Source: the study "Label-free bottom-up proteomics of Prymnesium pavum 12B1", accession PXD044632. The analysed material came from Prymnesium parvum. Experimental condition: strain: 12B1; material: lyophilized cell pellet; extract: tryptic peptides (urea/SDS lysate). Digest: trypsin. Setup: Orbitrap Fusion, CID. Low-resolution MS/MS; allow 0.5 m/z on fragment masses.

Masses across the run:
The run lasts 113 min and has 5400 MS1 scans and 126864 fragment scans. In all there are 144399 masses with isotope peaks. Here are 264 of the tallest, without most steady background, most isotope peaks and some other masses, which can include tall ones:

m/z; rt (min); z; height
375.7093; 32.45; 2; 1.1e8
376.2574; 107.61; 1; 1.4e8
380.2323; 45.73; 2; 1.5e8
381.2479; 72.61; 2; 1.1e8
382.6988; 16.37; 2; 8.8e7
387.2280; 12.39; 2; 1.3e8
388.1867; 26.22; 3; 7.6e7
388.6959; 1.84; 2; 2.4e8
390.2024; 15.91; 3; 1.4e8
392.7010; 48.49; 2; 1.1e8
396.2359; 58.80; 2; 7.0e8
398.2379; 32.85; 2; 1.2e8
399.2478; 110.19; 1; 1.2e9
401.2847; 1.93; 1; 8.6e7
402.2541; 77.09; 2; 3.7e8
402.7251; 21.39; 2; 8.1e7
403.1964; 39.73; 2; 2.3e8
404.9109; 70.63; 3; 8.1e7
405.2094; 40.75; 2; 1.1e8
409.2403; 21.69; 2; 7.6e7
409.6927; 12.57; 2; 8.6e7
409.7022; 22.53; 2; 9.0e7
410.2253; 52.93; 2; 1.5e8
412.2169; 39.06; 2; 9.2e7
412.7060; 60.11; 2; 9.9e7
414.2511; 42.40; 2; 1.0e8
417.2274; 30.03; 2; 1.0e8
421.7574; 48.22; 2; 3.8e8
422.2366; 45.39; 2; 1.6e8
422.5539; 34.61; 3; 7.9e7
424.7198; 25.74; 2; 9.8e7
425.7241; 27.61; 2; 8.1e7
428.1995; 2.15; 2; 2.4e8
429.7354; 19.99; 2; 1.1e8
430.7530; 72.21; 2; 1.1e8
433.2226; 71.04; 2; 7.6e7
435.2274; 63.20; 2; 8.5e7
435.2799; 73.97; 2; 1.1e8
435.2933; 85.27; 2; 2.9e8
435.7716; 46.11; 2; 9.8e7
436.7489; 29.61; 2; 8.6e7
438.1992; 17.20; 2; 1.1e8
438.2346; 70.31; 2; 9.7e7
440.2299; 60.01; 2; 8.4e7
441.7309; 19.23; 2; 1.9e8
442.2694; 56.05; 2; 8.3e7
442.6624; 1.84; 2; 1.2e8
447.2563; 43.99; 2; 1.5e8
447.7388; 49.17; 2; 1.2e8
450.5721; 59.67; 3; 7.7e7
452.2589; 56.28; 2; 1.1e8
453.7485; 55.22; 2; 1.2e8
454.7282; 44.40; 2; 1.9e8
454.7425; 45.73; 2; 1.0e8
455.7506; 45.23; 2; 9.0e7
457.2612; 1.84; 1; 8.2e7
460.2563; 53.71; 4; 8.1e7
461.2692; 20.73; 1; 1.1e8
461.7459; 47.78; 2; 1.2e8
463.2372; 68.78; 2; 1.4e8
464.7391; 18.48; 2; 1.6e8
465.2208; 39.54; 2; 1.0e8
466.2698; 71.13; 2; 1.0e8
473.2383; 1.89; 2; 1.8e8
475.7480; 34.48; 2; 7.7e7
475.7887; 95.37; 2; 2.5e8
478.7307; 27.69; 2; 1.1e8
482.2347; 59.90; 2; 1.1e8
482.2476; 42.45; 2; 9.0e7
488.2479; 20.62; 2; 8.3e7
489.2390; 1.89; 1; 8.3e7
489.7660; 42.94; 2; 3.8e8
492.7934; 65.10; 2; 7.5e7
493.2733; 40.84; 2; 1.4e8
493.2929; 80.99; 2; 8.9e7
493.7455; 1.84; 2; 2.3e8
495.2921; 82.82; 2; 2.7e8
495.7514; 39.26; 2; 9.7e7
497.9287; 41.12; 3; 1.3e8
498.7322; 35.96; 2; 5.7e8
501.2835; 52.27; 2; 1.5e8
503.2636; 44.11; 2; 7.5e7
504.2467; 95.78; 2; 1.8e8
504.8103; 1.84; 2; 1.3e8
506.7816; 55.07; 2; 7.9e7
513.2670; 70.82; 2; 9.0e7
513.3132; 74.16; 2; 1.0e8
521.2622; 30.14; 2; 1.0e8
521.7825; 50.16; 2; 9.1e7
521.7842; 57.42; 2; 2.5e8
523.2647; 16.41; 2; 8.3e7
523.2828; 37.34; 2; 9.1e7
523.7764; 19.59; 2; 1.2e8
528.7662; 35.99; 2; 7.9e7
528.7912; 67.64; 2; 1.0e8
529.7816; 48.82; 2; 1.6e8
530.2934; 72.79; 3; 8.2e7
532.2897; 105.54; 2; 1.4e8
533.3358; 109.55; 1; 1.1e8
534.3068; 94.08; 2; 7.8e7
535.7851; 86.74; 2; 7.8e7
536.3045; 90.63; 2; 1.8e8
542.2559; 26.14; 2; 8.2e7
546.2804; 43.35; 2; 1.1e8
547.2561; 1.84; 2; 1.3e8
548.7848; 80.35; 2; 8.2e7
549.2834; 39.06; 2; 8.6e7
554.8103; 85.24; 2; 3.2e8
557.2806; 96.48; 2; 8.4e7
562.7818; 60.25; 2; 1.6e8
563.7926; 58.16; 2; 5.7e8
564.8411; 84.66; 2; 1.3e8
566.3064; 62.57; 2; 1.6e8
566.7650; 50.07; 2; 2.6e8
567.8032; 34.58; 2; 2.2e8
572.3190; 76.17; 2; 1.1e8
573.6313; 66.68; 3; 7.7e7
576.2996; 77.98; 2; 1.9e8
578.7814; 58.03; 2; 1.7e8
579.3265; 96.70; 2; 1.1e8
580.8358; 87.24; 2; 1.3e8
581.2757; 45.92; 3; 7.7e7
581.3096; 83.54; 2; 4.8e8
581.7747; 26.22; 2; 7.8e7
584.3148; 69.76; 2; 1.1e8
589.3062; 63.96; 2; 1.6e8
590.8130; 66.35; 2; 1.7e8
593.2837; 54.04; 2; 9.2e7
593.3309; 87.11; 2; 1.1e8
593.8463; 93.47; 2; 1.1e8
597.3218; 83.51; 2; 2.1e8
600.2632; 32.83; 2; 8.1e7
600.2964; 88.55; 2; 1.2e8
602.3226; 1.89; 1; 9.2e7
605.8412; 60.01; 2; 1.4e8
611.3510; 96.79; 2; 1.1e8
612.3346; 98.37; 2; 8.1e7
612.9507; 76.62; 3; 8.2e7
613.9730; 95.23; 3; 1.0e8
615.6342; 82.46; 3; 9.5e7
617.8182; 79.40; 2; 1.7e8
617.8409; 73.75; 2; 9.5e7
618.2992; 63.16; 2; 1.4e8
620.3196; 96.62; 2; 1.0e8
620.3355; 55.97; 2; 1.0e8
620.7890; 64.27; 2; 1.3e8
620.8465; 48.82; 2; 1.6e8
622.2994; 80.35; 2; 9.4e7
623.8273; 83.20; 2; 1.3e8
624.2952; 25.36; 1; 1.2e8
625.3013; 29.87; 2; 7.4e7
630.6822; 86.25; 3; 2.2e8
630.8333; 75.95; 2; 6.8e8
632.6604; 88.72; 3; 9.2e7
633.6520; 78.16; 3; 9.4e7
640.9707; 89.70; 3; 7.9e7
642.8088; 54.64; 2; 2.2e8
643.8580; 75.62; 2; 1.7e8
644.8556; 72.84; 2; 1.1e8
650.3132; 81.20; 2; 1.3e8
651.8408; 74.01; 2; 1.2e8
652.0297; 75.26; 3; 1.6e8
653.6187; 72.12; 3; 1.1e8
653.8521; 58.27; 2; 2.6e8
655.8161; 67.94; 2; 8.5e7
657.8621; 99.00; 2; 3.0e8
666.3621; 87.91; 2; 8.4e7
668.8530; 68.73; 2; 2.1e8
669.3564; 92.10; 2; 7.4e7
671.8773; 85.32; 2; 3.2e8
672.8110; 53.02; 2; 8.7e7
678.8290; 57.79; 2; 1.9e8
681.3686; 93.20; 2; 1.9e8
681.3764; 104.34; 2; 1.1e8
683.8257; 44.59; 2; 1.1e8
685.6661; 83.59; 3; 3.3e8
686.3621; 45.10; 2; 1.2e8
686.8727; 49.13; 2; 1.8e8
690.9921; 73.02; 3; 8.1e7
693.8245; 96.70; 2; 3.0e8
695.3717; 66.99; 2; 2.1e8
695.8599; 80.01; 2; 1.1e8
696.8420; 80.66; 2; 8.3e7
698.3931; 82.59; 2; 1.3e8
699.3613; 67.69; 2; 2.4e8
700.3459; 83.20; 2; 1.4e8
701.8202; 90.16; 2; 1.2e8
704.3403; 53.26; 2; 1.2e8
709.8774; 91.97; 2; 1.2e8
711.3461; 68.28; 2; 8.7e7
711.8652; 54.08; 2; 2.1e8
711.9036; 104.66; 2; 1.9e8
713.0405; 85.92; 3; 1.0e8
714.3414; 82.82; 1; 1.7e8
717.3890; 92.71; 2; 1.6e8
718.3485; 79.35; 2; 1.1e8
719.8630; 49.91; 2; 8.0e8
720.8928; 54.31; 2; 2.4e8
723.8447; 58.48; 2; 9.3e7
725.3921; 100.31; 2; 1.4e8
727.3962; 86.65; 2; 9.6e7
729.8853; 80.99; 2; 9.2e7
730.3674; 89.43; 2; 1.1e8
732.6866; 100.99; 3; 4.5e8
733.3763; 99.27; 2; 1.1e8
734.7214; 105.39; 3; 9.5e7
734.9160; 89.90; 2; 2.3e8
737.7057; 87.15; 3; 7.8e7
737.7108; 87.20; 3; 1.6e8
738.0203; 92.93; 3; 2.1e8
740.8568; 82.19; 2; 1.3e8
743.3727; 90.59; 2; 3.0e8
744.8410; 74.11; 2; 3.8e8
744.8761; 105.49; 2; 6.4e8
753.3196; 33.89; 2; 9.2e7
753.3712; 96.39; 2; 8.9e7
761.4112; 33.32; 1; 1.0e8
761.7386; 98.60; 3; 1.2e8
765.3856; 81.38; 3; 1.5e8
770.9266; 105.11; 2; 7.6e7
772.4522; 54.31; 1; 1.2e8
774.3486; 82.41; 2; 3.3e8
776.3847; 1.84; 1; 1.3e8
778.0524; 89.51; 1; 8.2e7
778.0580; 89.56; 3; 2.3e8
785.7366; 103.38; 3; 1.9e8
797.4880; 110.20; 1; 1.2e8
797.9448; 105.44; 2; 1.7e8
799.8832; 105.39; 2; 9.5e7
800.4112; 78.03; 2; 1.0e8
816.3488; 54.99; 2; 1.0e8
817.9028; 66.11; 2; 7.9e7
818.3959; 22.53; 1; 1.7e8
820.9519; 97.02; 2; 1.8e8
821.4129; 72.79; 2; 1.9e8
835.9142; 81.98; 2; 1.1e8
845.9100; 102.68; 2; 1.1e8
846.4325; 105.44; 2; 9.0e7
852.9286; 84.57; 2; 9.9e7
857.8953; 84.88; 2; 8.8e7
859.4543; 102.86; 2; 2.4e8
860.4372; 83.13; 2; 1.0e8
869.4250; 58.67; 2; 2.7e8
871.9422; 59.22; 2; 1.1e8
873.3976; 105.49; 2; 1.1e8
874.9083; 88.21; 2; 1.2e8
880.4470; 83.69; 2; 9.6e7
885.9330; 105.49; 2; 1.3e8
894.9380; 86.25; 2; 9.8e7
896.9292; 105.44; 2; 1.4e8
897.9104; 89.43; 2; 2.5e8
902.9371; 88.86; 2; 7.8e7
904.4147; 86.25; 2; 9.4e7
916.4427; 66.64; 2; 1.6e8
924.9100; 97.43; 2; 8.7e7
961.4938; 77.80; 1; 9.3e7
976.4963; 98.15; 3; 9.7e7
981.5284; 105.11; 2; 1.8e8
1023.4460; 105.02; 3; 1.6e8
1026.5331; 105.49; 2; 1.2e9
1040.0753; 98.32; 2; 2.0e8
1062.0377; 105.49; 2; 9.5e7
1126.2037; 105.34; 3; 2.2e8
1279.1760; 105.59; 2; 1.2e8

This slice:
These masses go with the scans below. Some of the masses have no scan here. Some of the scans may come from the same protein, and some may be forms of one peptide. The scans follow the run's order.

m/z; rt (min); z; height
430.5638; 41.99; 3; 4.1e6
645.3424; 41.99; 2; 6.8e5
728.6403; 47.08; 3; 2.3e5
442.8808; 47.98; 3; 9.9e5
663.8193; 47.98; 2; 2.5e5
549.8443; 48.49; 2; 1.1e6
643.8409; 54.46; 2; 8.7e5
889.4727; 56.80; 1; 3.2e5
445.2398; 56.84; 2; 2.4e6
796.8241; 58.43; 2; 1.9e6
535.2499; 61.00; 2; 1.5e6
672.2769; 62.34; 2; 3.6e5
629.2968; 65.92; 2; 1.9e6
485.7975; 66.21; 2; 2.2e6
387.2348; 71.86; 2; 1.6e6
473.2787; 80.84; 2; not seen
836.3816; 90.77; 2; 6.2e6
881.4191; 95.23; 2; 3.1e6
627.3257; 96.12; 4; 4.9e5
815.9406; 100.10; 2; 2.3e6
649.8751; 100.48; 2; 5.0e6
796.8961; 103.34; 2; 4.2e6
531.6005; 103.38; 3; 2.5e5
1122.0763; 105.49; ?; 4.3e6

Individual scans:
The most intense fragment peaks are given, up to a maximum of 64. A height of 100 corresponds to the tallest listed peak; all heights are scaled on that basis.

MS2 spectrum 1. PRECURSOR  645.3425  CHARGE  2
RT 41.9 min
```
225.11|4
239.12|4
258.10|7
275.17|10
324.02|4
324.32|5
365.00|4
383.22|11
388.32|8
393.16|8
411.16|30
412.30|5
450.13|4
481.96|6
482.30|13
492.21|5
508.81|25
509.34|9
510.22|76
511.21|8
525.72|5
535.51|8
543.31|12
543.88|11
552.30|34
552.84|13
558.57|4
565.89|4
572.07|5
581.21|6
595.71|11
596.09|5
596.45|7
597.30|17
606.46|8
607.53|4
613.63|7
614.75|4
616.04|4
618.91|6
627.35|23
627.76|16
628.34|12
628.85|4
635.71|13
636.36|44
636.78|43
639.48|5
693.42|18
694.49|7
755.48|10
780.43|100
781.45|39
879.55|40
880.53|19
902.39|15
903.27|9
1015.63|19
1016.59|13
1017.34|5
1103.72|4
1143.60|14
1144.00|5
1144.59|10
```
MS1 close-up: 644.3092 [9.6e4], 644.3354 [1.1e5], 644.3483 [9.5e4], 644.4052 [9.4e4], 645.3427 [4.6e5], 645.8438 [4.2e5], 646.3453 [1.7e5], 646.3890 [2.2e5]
Matches: {"VSSHVSSAFLQK": "99%"}
Ion assignments: {"258.10": "y2-NH3", "275.17": "y2", "383.22": "a4", "388.32": "y3", "393.16": "b4-H2O", "411.16": "b4", "412.30": "b4 iso1", "482.30": "a5", "492.21": "b5-H2O", "510.22": "b5", "511.21": "b5 iso1", "543.31": "y10-H2O++", "552.30": "y10++", "597.30": "b6", "606.46": "y5", "607.53": "y5 iso1", "636.36": "prec-H2O++", "693.42": "y6", "694.49": "y6 iso1", "755.48": "b8", "780.43": "y7", "781.45": "y7 iso1", "879.55": "y8", "880.53": "y8 iso1", "902.39": "b9", "903.27": "b9 iso1", "1015.63": "b10", "1016.59": "y9", "1103.72": "y10", "1143.60": "b11"}

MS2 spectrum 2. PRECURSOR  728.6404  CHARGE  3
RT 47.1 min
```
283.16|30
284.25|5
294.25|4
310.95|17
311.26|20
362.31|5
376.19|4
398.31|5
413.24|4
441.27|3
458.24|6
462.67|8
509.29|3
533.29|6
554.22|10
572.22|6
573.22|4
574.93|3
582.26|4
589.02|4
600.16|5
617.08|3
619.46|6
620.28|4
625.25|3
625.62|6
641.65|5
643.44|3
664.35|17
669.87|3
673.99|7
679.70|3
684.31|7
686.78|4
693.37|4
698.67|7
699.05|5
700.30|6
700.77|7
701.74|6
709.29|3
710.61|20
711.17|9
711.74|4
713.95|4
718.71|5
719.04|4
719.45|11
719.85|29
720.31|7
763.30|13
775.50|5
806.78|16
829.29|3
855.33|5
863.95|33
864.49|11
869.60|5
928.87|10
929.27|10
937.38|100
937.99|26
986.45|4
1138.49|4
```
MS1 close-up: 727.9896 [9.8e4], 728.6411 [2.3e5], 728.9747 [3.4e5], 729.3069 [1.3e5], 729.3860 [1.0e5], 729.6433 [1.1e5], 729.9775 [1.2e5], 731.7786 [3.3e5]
Matches: {"FYFNSENNEDGEKTM(ox)QSK": "99%"}
Ion assignments: {"283.16": "a2", "311.26": "b2", "362.31": "y3", "458.24": "b3", "462.67": "y8++", "554.22": "b4-H2O", "572.22": "b4", "763.30": "y13++", "806.78": "y14++", "863.95": "y15++", "928.87": "y16-NH3++ or y16-H2O++", "937.38": "y16++"}

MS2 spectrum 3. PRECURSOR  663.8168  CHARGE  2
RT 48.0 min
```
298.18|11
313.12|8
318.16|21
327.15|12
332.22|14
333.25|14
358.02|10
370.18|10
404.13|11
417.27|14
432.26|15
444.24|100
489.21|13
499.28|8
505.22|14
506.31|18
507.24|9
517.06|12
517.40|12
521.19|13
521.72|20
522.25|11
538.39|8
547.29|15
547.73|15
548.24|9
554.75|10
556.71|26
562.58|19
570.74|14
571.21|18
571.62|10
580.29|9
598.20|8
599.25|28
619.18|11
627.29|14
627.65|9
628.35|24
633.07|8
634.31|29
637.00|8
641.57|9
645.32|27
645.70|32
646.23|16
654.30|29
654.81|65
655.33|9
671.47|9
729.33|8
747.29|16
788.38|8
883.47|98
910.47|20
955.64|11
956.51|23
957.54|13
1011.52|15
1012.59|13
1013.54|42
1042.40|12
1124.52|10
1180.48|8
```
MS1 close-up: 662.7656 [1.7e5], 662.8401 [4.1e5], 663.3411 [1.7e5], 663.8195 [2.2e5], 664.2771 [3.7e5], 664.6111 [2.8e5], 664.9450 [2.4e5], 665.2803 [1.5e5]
Matches: {"AMDVYLSDREK": "99%"}
Ion assignments: {"318.16": "b3", "417.27": "b4", "432.26": "y3", "547.29": "y4", "580.29": "b5", "628.35": "y10++", "634.31": "y5", "654.81": "prec-H2O++", "747.29": "y6", "910.47": "y7", "1124.52": "y9", "1180.48": "b10"}

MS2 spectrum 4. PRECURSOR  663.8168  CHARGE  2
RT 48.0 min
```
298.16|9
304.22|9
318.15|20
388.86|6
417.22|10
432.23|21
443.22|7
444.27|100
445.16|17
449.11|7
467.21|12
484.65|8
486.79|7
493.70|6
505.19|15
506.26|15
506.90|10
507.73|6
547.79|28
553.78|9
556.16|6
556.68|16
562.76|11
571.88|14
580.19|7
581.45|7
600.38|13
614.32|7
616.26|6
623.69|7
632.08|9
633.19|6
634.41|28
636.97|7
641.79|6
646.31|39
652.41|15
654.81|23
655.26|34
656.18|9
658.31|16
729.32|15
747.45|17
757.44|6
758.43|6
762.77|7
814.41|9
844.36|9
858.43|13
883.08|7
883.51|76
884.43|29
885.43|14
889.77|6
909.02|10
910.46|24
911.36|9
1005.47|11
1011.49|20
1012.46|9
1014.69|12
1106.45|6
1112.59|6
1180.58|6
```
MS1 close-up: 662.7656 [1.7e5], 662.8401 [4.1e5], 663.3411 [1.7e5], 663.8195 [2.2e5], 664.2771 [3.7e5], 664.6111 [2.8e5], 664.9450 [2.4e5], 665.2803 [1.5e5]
Same precursor as scan 3 and at about the same time. The peaks in common include scan 3's b3, b4, b5, b10, y3, y5, y6 and y7.
Matches: {"AMDVYLSDREK": "99%"}
Ion assignments: {"318.15": "b3", "417.22": "b4", "432.23": "y3", "562.76": "y9++", "580.19": "b5", "616.26": "y5-H2O", "634.41": "y5", "655.26": "prec-H2O++", "747.45": "y6", "910.46": "y7", "911.36": "y7 iso1", "1180.58": "b10"}

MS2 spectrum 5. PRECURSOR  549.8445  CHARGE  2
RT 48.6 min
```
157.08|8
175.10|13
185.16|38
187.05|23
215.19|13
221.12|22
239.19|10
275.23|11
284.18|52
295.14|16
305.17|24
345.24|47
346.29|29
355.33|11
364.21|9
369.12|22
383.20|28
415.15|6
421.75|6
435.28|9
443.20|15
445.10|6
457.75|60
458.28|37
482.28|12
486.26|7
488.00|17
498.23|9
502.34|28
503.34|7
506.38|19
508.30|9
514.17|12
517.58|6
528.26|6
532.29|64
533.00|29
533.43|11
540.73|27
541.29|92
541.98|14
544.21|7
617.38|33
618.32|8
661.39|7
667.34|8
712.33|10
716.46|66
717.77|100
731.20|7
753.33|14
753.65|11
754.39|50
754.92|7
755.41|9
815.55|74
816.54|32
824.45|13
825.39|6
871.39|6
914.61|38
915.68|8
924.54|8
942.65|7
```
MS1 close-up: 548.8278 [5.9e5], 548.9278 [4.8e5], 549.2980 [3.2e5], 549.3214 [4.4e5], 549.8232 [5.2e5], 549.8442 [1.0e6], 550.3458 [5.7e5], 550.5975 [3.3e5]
Matches: {"ALVVVDNLKK": "99%"}
Ion assignments: {"157.08": "a2", "185.16": "b2", "275.23": "y2", "284.18": "b3", "355.33": "a4", "383.20": "b4", "457.75": "y8++", "482.28": "b5", "502.34": "y4", "503.34": "y4 iso1", "541.29": "prec-H2O++", "617.38": "y5", "618.32": "y5 iso1", "716.46": "y6", "815.55": "y7", "816.54": "y7 iso1", "824.45": "b8", "825.39": "b8 iso1", "914.61": "y8", "915.68": "y8 iso1"}

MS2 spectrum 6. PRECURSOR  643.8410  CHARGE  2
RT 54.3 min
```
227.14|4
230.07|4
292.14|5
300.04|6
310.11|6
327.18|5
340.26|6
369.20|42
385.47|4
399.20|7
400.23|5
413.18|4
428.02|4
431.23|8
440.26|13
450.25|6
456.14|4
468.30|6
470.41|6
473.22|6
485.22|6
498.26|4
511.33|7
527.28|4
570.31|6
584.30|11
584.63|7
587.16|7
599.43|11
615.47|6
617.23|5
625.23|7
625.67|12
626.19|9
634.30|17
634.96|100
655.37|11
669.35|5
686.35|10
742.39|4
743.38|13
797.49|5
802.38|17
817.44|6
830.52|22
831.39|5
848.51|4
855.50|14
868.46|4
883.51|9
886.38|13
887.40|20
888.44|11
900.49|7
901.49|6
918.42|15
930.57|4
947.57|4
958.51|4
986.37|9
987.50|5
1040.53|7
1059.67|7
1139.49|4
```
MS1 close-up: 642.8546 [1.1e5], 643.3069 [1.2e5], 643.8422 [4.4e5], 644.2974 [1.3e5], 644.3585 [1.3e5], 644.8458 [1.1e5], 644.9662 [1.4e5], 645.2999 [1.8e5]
Matches: {"QVGTVFAGSAPPR": "98%"}
Ion assignments: {"369.20": "y3", "440.26": "y4", "468.30": "b5-NH3", "485.22": "b5", "527.28": "y5", "584.30": "y6", "634.96": "prec-H2O++", "655.37": "y7", "686.35": "b7-NH3", "742.39": "b8-H2O", "743.38": "b8-NH3", "802.38": "y8", "883.51": "y9-H2O", "900.49": "b10-H2O", "918.42": "b10", "1059.67": "y11"}

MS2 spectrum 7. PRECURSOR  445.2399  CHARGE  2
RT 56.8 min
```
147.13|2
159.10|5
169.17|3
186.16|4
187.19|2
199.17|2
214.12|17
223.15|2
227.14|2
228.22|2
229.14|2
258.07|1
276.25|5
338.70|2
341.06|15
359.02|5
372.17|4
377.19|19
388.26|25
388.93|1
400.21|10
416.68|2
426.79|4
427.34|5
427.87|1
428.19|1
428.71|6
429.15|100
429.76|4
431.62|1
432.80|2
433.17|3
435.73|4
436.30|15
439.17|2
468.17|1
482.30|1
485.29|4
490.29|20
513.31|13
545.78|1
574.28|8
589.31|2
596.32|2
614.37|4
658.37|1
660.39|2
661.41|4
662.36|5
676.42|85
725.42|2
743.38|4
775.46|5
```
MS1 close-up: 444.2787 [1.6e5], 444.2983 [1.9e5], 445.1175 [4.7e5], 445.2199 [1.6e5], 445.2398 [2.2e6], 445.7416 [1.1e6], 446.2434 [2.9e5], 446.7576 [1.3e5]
Matches: {"GGVWLTEK": "99%"}
Ion assignments: {"147.13": "y1", "159.10": "imm(W)", "186.16": "a3", "214.12": "b3", "276.25": "y2", "377.19": "y3", "388.26": "y6++", "400.21": "b4", "436.30": "prec-H2O++", "485.29": "a5", "490.29": "y4", "513.31": "b5", "614.37": "b6", "676.42": "y5", "725.42": "b7-H2O", "743.38": "b7", "775.46": "y6"}

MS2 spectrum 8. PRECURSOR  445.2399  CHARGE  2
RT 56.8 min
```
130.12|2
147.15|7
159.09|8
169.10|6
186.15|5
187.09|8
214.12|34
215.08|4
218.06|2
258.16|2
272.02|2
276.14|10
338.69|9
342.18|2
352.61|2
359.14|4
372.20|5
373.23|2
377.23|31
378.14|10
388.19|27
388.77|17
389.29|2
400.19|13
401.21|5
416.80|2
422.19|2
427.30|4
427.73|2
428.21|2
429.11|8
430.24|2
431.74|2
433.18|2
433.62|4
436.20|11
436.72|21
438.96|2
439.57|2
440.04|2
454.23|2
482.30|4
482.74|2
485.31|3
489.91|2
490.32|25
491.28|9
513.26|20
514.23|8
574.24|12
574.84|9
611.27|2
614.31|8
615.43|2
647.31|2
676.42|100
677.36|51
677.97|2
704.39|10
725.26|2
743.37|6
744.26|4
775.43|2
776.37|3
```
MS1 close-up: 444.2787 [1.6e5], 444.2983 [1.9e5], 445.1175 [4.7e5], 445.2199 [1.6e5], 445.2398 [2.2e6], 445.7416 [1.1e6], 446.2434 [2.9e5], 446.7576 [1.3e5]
Same precursor as scan 7 and at about the same time. Recurring here: that scan's b7, y1, y2, y3, y4, y5, y6 and y6++.
Matches: {"GGVWLTEK": "99%"}
Ion assignments: {"147.15": "y1", "159.09": "imm(W)", "186.15": "a3", "214.12": "b3", "258.16": "y2-H2O", "276.14": "y2", "338.69": "y5++", "359.14": "y3-H2O", "372.20": "a4", "377.23": "y3", "378.14": "y3 iso1", "388.19": "y6++", "400.19": "b4", "401.21": "b4 iso1", "416.80": "y7++", "436.20": "prec-H2O++", "485.31": "a5", "490.32": "y4", "491.28": "y4 iso1", "513.26": "b5", "514.23": "b5 iso1", "614.31": "b6", "615.43": "b6 iso1", "676.42": "y5", "677.36": "y5 iso1", "743.37": "b7", "744.26": "b7 iso1", "775.43": "y6"}

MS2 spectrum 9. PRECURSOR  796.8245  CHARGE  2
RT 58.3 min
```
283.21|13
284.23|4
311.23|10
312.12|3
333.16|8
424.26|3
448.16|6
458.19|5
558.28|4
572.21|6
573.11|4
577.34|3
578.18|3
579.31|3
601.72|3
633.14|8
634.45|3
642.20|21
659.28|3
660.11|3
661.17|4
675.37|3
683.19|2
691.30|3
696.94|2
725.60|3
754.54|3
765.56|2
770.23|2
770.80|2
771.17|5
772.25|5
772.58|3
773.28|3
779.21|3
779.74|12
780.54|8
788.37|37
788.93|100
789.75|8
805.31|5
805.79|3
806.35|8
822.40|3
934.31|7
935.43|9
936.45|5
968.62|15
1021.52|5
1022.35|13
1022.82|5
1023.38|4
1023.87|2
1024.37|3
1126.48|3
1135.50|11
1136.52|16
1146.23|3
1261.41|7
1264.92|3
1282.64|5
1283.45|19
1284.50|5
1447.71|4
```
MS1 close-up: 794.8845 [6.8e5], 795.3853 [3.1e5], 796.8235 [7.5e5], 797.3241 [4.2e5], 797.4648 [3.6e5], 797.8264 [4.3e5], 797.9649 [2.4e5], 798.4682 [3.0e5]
Against scan 2, the neutral mass is about 591.26 Da lighter. Recurring here: that scan's b2, b3 and b4.
Matches: {"FYFNSENNEDGEK": "99%"}
Ion assignments: {"283.21": "a2", "311.23": "b2", "333.16": "y3", "448.16": "y4", "458.19": "b3", "572.21": "b4", "577.34": "y5", "642.20": "b5-NH3", "659.28": "b5", "691.30": "y6", "770.23": "b6-H2O", "805.31": "y7", "934.31": "y8", "1021.52": "y9", "1135.50": "y10", "1282.64": "y11"}

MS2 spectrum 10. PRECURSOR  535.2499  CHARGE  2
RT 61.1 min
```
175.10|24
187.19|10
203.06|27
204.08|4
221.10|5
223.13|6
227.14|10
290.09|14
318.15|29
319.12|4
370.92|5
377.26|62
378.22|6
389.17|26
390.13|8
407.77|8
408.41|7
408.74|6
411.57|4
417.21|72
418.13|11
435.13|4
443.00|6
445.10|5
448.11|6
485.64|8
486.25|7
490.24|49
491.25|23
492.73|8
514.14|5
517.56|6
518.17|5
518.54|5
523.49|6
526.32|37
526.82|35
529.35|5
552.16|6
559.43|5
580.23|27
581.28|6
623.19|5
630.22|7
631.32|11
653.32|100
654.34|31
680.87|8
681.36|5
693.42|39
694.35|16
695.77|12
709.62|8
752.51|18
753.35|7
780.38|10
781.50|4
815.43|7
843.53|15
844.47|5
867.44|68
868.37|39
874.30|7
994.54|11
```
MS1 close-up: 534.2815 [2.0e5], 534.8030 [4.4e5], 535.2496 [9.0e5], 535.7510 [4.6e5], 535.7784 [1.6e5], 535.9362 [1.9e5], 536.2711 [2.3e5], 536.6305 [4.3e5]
Against scan 3, this peptide measures about 257.13 Da lighter. The peaks in common include that scan's b3, b4 and b5. Moved by the same mass: scan 3's y5 to 377.26 (y3 here), y6 to 490.24 (y4 here), y7 to 653.32 (y5 here), y9 to 867.44 (y7 here).
Matches: {"AMDVYLSDR": "99%"}
Ion assignments: {"175.10": "y1 or a2", "203.06": "b2", "290.09": "a3 or y2", "318.15": "b3", "377.26": "y3", "378.22": "y3 iso1", "389.17": "a4", "417.21": "b4", "418.13": "b4 iso1", "490.24": "y4", "526.32": "prec-H2O++", "580.23": "b5", "581.28": "b5 iso1", "653.32": "y5", "654.34": "y5 iso1", "693.42": "b6", "694.35": "b6 iso1", "752.51": "y6", "753.35": "y6 iso1", "780.38": "b7", "781.50": "b7 iso1", "867.44": "y7", "868.37": "y7 iso1"}

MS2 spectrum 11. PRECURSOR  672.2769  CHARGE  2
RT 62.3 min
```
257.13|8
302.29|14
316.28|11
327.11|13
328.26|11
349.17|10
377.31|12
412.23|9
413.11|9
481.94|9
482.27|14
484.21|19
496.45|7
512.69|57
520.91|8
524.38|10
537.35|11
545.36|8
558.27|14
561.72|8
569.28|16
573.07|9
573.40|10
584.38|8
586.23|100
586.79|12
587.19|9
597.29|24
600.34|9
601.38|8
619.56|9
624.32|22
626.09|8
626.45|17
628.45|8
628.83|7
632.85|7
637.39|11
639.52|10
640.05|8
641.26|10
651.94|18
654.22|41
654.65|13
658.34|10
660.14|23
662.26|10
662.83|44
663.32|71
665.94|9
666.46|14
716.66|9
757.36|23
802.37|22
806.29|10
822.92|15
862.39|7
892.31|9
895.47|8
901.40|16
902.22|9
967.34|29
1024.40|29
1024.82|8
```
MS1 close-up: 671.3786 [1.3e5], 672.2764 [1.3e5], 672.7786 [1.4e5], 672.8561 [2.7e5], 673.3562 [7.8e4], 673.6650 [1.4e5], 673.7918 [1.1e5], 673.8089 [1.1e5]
Matches: {"ATFGPLC(cam)DM(ox)C(cam)R": "99%"}
Ion assignments: {"302.29": "b3-H2O", "349.17": "a4", "377.31": "b4", "482.27": "y3", "484.21": "y7++", "512.69": "y8++", "569.28": "b6-H2O", "586.23": "y9++", "597.29": "y4", "663.32": "prec-H2O++", "757.36": "y5", "862.39": "b8", "967.34": "y7", "1024.40": "y8"}

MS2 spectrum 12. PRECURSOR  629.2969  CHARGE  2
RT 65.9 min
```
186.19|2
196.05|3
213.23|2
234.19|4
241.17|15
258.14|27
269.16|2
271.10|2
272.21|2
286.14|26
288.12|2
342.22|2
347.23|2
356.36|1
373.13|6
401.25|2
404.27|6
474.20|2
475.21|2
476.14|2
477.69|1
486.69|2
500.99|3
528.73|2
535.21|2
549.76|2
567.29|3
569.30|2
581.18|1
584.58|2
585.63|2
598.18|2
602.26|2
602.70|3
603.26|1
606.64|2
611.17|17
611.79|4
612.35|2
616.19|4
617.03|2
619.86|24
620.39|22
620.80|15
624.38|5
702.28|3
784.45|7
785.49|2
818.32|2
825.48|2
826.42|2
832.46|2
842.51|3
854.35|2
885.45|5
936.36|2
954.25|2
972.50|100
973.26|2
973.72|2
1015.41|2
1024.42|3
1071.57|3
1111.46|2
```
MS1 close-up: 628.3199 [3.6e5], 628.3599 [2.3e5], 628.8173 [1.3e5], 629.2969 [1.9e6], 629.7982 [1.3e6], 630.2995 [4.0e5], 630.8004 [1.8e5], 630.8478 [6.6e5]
Matches: {"WVSTC(cam)GYGLSK": "99%"}
Ion assignments: {"234.19": "y2", "258.14": "a2", "269.16": "b2-NH3", "286.14": "b2", "347.23": "y3", "373.13": "b3", "404.27": "y4", "486.69": "y9++", "567.29": "y5", "619.86": "prec-H2O++", "624.38": "y6", "784.45": "y7", "785.49": "y7 iso1", "854.35": "b7", "885.45": "y8", "972.50": "y9", "1024.42": "b9", "1071.57": "y10"}

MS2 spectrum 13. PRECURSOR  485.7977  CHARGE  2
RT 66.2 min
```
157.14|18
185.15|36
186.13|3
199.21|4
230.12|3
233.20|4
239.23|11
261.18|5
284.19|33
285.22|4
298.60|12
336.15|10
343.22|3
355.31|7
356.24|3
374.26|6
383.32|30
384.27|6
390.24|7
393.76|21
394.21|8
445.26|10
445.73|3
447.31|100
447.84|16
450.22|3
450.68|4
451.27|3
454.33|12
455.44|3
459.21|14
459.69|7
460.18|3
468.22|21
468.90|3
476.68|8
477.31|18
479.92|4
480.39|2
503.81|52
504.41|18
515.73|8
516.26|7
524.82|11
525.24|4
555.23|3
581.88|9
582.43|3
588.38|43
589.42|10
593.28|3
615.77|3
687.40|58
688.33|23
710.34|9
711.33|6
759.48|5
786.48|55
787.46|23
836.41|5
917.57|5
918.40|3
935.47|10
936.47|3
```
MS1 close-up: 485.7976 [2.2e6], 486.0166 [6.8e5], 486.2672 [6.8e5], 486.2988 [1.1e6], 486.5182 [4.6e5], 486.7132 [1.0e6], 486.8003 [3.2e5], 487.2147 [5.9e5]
Compared with scan 5, the neutral mass is about 128.09 Da lighter. Recurring here: that scan's b2, b3 and b4. Shifted by that mass, divided by the ion's charge: scan 5's y4 to 374.26 (y3 here), y6 to 588.38 (y5 here), y7 to 687.40 (y6 here), y8 to 786.48 (y7 here), y8++ to 393.76 (y7++ here).
Matches: {"ALVVVDNLK": "99%"}
Ion assignments: {"157.14": "a2", "185.15": "b2", "284.19": "b3", "355.31": "a4", "374.26": "y3", "383.32": "b4", "384.27": "b4 iso1", "393.76": "y7++", "454.33": "a5", "588.38": "y5", "589.42": "y5 iso1", "687.40": "y6", "688.33": "y6 iso1", "786.48": "y7", "787.46": "y7 iso1"}

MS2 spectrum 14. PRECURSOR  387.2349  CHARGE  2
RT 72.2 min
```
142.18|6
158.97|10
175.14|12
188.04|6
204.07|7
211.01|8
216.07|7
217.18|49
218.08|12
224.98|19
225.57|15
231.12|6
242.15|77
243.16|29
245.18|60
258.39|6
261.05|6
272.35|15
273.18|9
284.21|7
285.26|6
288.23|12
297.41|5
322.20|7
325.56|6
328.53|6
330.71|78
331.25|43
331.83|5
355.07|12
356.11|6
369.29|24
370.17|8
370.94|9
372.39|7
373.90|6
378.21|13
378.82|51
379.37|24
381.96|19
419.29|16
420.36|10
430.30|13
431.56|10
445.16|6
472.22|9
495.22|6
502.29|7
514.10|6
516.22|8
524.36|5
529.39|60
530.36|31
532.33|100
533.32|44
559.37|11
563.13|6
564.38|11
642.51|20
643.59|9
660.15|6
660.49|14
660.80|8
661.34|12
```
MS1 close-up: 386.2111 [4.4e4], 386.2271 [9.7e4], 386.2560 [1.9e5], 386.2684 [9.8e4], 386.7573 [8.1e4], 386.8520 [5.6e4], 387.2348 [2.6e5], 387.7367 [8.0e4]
Matches: no reliable match

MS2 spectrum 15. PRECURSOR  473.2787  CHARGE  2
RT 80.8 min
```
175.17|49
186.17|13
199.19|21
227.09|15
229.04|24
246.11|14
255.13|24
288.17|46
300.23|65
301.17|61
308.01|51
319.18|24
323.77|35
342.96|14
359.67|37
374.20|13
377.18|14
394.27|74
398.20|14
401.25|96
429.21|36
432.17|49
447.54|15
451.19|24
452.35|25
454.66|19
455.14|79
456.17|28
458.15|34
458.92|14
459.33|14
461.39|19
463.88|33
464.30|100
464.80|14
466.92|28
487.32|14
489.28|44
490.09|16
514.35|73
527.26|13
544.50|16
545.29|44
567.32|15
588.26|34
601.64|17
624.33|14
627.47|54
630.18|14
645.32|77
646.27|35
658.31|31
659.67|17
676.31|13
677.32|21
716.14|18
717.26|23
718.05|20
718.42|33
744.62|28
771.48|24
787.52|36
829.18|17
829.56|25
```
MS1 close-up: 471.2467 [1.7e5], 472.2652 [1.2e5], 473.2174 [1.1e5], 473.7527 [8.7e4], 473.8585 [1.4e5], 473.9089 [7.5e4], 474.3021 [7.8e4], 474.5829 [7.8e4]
Matches: {"ASC(cam)LLLLR": "99%"}
Ion assignments: {"175.17": "y1", "288.17": "y2", "319.18": "b3", "394.27": "y6++", "401.25": "y3", "432.17": "b4", "464.30": "prec-H2O++", "514.35": "y4", "527.26": "b5-H2O", "545.29": "b5", "627.47": "y5", "658.31": "b6", "771.48": "b7", "787.52": "y6"}

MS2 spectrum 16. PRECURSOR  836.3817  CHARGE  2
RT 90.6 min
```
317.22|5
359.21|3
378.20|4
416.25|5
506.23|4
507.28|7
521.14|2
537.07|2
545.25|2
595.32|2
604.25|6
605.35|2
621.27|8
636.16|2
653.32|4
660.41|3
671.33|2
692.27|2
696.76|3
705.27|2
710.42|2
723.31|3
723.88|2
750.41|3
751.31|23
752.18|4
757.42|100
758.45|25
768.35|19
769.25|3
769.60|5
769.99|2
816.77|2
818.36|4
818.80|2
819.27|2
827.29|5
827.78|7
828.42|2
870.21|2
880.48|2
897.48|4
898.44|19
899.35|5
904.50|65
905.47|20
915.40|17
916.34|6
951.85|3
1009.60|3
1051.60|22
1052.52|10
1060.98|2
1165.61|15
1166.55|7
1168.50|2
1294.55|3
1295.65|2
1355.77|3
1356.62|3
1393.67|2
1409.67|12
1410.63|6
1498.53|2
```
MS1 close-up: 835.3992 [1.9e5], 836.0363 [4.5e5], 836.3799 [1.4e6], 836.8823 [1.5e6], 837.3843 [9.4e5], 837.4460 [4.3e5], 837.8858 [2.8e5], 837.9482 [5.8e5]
Matches: {"YVDENFFPDEVAAR": "99%"}
Ion assignments: {"317.22": "y3", "378.20": "b3", "416.25": "y4", "507.28": "b4", "545.25": "y5", "604.25": "b5-NH3", "605.35": "b5-NH3 iso1", "621.27": "b5", "660.41": "y6", "705.27": "y12++", "750.41": "b6-H2O", "751.31": "b6-NH3", "752.18": "b6-NH3 iso1", "757.42": "y7", "758.45": "y7 iso1", "768.35": "b6", "769.25": "b6 iso1", "897.48": "b7-H2O", "898.44": "b7-NH3", "899.35": "b7-NH3 iso1", "904.50": "y8", "905.47": "y8 iso1", "915.40": "b7", "916.34": "b7 iso1", "1051.60": "y9", "1052.52": "y9 iso1", "1165.61": "y10", "1166.55": "y10 iso1", "1294.55": "y11", "1295.65": "y11 iso1", "1409.67": "y12", "1410.63": "y12 iso1"}

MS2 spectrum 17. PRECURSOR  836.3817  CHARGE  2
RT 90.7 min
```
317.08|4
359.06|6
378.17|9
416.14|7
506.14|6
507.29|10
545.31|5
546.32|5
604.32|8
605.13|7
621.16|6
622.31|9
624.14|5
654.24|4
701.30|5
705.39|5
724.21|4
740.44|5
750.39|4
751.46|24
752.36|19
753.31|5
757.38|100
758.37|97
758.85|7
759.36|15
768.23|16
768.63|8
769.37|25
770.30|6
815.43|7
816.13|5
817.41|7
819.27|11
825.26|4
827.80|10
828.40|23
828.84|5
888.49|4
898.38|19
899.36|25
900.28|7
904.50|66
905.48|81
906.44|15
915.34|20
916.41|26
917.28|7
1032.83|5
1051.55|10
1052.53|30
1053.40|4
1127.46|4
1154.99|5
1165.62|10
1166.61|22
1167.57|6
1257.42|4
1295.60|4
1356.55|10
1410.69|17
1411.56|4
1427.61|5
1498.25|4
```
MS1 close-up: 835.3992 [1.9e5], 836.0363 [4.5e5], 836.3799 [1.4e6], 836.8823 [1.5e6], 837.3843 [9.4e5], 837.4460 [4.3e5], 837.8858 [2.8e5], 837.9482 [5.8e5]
The same precursor as scan 16 and at about the same time. Recurring here: scan 16's y3, y4, y5, y7, y8, y9, y10 and y12++.
Matches: {"YVDENFFPDEVAAR": "99%"}
Ion assignments: {"317.08": "y3", "378.17": "b3", "416.14": "y4", "507.29": "b4", "545.31": "y5", "604.32": "b5-NH3", "621.16": "b5", "705.39": "y12++", "750.39": "b6-H2O", "751.46": "b6-NH3", "757.38": "y7", "768.23": "b6", "898.38": "b7-NH3", "904.50": "y8", "915.34": "b7", "1051.55": "y9", "1127.46": "b9", "1165.62": "y10"}

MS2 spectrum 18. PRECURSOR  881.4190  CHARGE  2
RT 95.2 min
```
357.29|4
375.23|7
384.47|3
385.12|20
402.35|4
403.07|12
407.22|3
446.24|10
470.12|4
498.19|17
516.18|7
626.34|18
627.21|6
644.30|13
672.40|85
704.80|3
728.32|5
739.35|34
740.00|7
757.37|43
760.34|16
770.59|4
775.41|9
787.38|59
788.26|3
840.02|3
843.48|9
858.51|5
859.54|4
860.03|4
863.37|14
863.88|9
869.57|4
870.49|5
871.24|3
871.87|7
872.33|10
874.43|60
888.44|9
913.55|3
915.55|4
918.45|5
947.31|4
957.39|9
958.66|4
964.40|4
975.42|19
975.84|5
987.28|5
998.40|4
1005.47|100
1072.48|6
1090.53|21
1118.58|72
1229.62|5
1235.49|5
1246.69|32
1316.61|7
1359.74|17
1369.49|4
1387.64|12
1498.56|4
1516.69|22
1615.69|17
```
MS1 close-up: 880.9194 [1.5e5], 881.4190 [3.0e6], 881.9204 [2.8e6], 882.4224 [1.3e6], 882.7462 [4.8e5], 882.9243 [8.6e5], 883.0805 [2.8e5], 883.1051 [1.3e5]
Matches: {"EIC(cam)LQLMSDPEAEVK": "99%"}
Ion assignments: {"357.29": "y3-H2O", "385.12": "b3-H2O", "403.07": "b3", "446.24": "y4", "498.19": "b4-H2O", "516.18": "b4", "626.34": "b5-H2O", "644.30": "b5", "672.40": "y6", "739.35": "b6-H2O", "757.37": "b6", "760.34": "y13++", "787.38": "y7", "788.26": "y7 iso1", "870.49": "b7-H2O", "872.33": "prec-H2O++", "874.43": "y8", "888.44": "b7", "957.39": "b8-H2O", "975.42": "b8", "1005.47": "y9", "1072.48": "b9-H2O", "1090.53": "b9", "1118.58": "y10", "1229.62": "y11-NH3", "1246.69": "y11", "1316.61": "b11", "1359.74": "y12", "1387.64": "b12", "1516.69": "b13", "1615.69": "b14"}

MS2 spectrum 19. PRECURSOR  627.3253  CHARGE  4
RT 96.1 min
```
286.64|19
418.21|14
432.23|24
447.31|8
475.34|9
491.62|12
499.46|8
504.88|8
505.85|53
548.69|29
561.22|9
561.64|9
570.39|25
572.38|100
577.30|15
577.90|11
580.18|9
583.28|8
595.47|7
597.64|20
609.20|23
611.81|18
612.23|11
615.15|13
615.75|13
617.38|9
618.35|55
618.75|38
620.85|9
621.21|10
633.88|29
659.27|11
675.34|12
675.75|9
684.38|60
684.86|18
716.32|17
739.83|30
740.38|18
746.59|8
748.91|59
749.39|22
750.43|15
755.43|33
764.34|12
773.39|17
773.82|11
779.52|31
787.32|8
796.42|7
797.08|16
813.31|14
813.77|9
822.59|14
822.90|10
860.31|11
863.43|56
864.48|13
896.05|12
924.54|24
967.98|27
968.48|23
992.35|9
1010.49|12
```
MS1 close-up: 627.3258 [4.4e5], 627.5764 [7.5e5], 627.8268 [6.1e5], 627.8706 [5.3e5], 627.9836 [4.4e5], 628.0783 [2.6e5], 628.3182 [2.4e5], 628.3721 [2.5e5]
Matches: {"VAGAHQADLFETLRPLAGSPNWR": "99%"}
Ion assignments: {"418.21": "b5-H2O", "432.23": "b9++", "475.34": "y3", "499.46": "y9++", "505.85": "b10++", "570.39": "b11++", "572.38": "y4", "618.35": "b7-NH3", "620.85": "b12++", "633.88": "y11++", "659.27": "y5", "684.38": "y12++", "716.32": "y6", "748.91": "y13++", "755.43": "b14++", "779.52": "y21+++", "787.32": "y7", "822.59": "y14++", "863.43": "b9", "864.48": "b9 iso1", "896.05": "b17++", "924.54": "b18++", "967.98": "b19++", "1010.49": "b10"}

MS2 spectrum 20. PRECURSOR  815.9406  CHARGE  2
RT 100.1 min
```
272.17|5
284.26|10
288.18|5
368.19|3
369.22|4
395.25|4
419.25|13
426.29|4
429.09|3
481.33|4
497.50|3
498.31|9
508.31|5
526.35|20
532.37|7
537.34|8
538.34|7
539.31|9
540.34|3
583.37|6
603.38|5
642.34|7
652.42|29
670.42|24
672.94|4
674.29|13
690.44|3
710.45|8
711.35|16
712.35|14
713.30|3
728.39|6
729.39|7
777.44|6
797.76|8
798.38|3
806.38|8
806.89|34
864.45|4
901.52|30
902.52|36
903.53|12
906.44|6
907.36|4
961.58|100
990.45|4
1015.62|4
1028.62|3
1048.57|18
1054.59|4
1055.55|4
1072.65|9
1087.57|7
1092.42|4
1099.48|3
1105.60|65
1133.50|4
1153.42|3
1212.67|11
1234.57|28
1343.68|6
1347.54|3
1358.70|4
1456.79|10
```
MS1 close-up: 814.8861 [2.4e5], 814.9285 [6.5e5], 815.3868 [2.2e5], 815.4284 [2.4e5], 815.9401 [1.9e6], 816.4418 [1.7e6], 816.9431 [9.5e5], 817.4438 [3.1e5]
Matches: {"GLLLEGSPSSSALMLR": "99%"}
Ion assignments: {"284.26": "b3", "288.18": "y2", "369.22": "a4", "419.25": "y3", "481.33": "y9++", "498.31": "a5", "508.31": "b5-H2O", "526.35": "b5", "532.37": "y4", "583.37": "b6", "603.38": "y5", "642.34": "a7", "652.42": "b7-H2O", "670.42": "b7", "674.29": "y13++", "690.44": "y6", "777.44": "y7", "806.89": "prec-H2O++", "864.45": "y8", "961.58": "y9", "1028.62": "b11", "1048.57": "y10", "1087.57": "y11-H2O", "1099.48": "b12", "1105.60": "y11", "1212.67": "b13", "1234.57": "y12", "1343.68": "b14", "1456.79": "b15"}

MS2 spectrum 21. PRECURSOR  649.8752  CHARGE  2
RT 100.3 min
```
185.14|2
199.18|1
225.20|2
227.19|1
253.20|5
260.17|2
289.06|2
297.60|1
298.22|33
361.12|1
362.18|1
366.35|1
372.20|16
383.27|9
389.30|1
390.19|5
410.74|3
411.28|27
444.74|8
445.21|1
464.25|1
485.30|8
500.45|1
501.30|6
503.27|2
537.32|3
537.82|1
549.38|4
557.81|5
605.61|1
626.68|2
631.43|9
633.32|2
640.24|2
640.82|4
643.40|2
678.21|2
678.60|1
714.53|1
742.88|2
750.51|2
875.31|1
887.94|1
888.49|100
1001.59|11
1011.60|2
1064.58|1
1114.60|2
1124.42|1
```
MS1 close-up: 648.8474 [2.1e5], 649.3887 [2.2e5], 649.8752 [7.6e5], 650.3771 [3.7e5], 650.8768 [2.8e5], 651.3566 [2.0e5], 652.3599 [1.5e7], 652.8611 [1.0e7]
Matches: {"ALLLPLEC(cam)TIR": "99%"}
Ion assignments: {"298.22": "b3", "372.20": "y3-NH3", "383.27": "a4", "411.28": "b4", "444.74": "y7++", "501.30": "y8++", "549.38": "y4", "557.81": "y9++", "640.82": "prec-H2O++", "888.49": "y7", "1001.59": "y8"}

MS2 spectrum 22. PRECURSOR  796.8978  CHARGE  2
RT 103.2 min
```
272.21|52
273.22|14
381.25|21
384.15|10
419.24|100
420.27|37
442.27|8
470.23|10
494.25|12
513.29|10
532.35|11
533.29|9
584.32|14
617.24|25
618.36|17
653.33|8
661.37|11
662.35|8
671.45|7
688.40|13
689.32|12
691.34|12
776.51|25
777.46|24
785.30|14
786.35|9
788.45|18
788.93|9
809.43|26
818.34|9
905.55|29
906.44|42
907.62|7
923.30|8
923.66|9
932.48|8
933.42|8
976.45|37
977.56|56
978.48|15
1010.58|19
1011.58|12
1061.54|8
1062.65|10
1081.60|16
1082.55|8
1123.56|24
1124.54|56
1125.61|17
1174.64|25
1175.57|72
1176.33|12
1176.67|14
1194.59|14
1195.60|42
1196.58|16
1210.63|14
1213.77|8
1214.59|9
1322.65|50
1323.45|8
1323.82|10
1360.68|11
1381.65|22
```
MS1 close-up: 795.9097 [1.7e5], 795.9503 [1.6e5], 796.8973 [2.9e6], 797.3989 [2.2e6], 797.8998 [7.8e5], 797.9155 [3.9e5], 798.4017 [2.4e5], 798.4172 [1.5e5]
Matches: {"VLGEAFAEDEIFPR": "99%"}
Ion assignments: {"272.21": "y2", "381.25": "b4-H2O", "419.24": "y3", "420.27": "y3 iso1", "442.27": "a5", "470.23": "b5", "532.35": "y4", "617.24": "b6", "661.37": "y5", "671.45": "b7-NH3", "688.40": "b7", "776.51": "y6", "905.55": "y7", "932.48": "b9", "976.45": "y8", "1061.54": "b10", "1123.56": "y9", "1174.64": "b11", "1194.59": "y10"}

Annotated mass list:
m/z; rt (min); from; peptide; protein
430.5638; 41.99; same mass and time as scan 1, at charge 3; VSSHVSSAFLQK; Uncharacterized protein (A0AB34J568)
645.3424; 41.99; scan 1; VSSHVSSAFLQK; Uncharacterized protein (A0AB34J568)
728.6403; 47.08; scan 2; FYFNSENNEDGEKTM(ox)QSK; Uncharacterized protein (A0AB34J568)
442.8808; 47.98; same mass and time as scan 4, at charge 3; AMDVYLSDREK; Uncharacterized protein (A0AB34J568)
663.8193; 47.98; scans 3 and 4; AMDVYLSDREK; Uncharacterized protein (A0AB34J568)
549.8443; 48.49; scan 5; ALVVVDNLKK; Uncharacterized protein (A0AB34J568)
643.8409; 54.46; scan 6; QVGTVFAGSAPPR; Uncharacterized protein (A0AB34J568)
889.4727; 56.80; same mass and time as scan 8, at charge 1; GGVWLTEK; Uncharacterized protein (A0AB34J568)
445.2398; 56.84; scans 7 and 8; GGVWLTEK; Uncharacterized protein (A0AB34J568)
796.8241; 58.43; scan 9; FYFNSENNEDGEK; Uncharacterized protein (A0AB34J568)
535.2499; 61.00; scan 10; AMDVYLSDR; Uncharacterized protein (A0AB34J568)
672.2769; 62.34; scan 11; ATFGPLC(cam)DM(ox)C(cam)R; Methyltransferase FkbM domain-containing protein (A0AB34K8T5)
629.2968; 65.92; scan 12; WVSTC(cam)GYGLSK; Methyltransferase FkbM domain-containing protein (A0AB34K8T5)
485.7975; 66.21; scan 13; ALVVVDNLK; Uncharacterized protein (A0AB34J568)
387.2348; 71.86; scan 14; unknown; -
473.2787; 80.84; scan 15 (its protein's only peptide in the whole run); ASC(cam)LLLLR; Insulysin (A0AB34JLL4) (rests on one peptide)
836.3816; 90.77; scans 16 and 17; YVDENFFPDEVAAR; Uncharacterized protein (A0AB34J568)
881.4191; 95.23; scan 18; EIC(cam)LQLMSDPEAEVK; Uncharacterized protein (A0AB34J568)
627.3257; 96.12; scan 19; VAGAHQADLFETLRPLAGSPNWR; Uncharacterized protein (A0AB34J568)
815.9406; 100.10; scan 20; GLLLEGSPSSSALMLR; Methyltransferase FkbM domain-containing protein (A0AB34K8T5)
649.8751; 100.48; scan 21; ALLLPLEC(cam)TIR; Uncharacterized protein (A0AB34J568)
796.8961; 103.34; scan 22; VLGEAFAEDEIFPR; Uncharacterized protein (A0AB34J568)
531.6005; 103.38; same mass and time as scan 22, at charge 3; VLGEAFAEDEIFPR; Uncharacterized protein (A0AB34J568)
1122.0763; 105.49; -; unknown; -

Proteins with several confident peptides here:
- Scans 1, 2, 3, 4, 5, 6, 7, 8, 9, 10, 13, 16, 17, 18, 19, 21 and 22: 14 peptides of Uncharacterized protein (AB1Y20_004969, A0AB34J568). These scans cover residues 23-32, 52-65, 219-229, 309-323, 336-349, 352-362, 420-442, 478-495, 523-535, 539-546 and 621-632 of its 665 residues.
- Scans 11, 12 and 20: 3 peptides of Methyltransferase FkbM domain-containing protein (AB1Y20_001800, A0AB34K8T5). These scans cover residues 107-122, 271-281 and 326-336 of its 338 residues.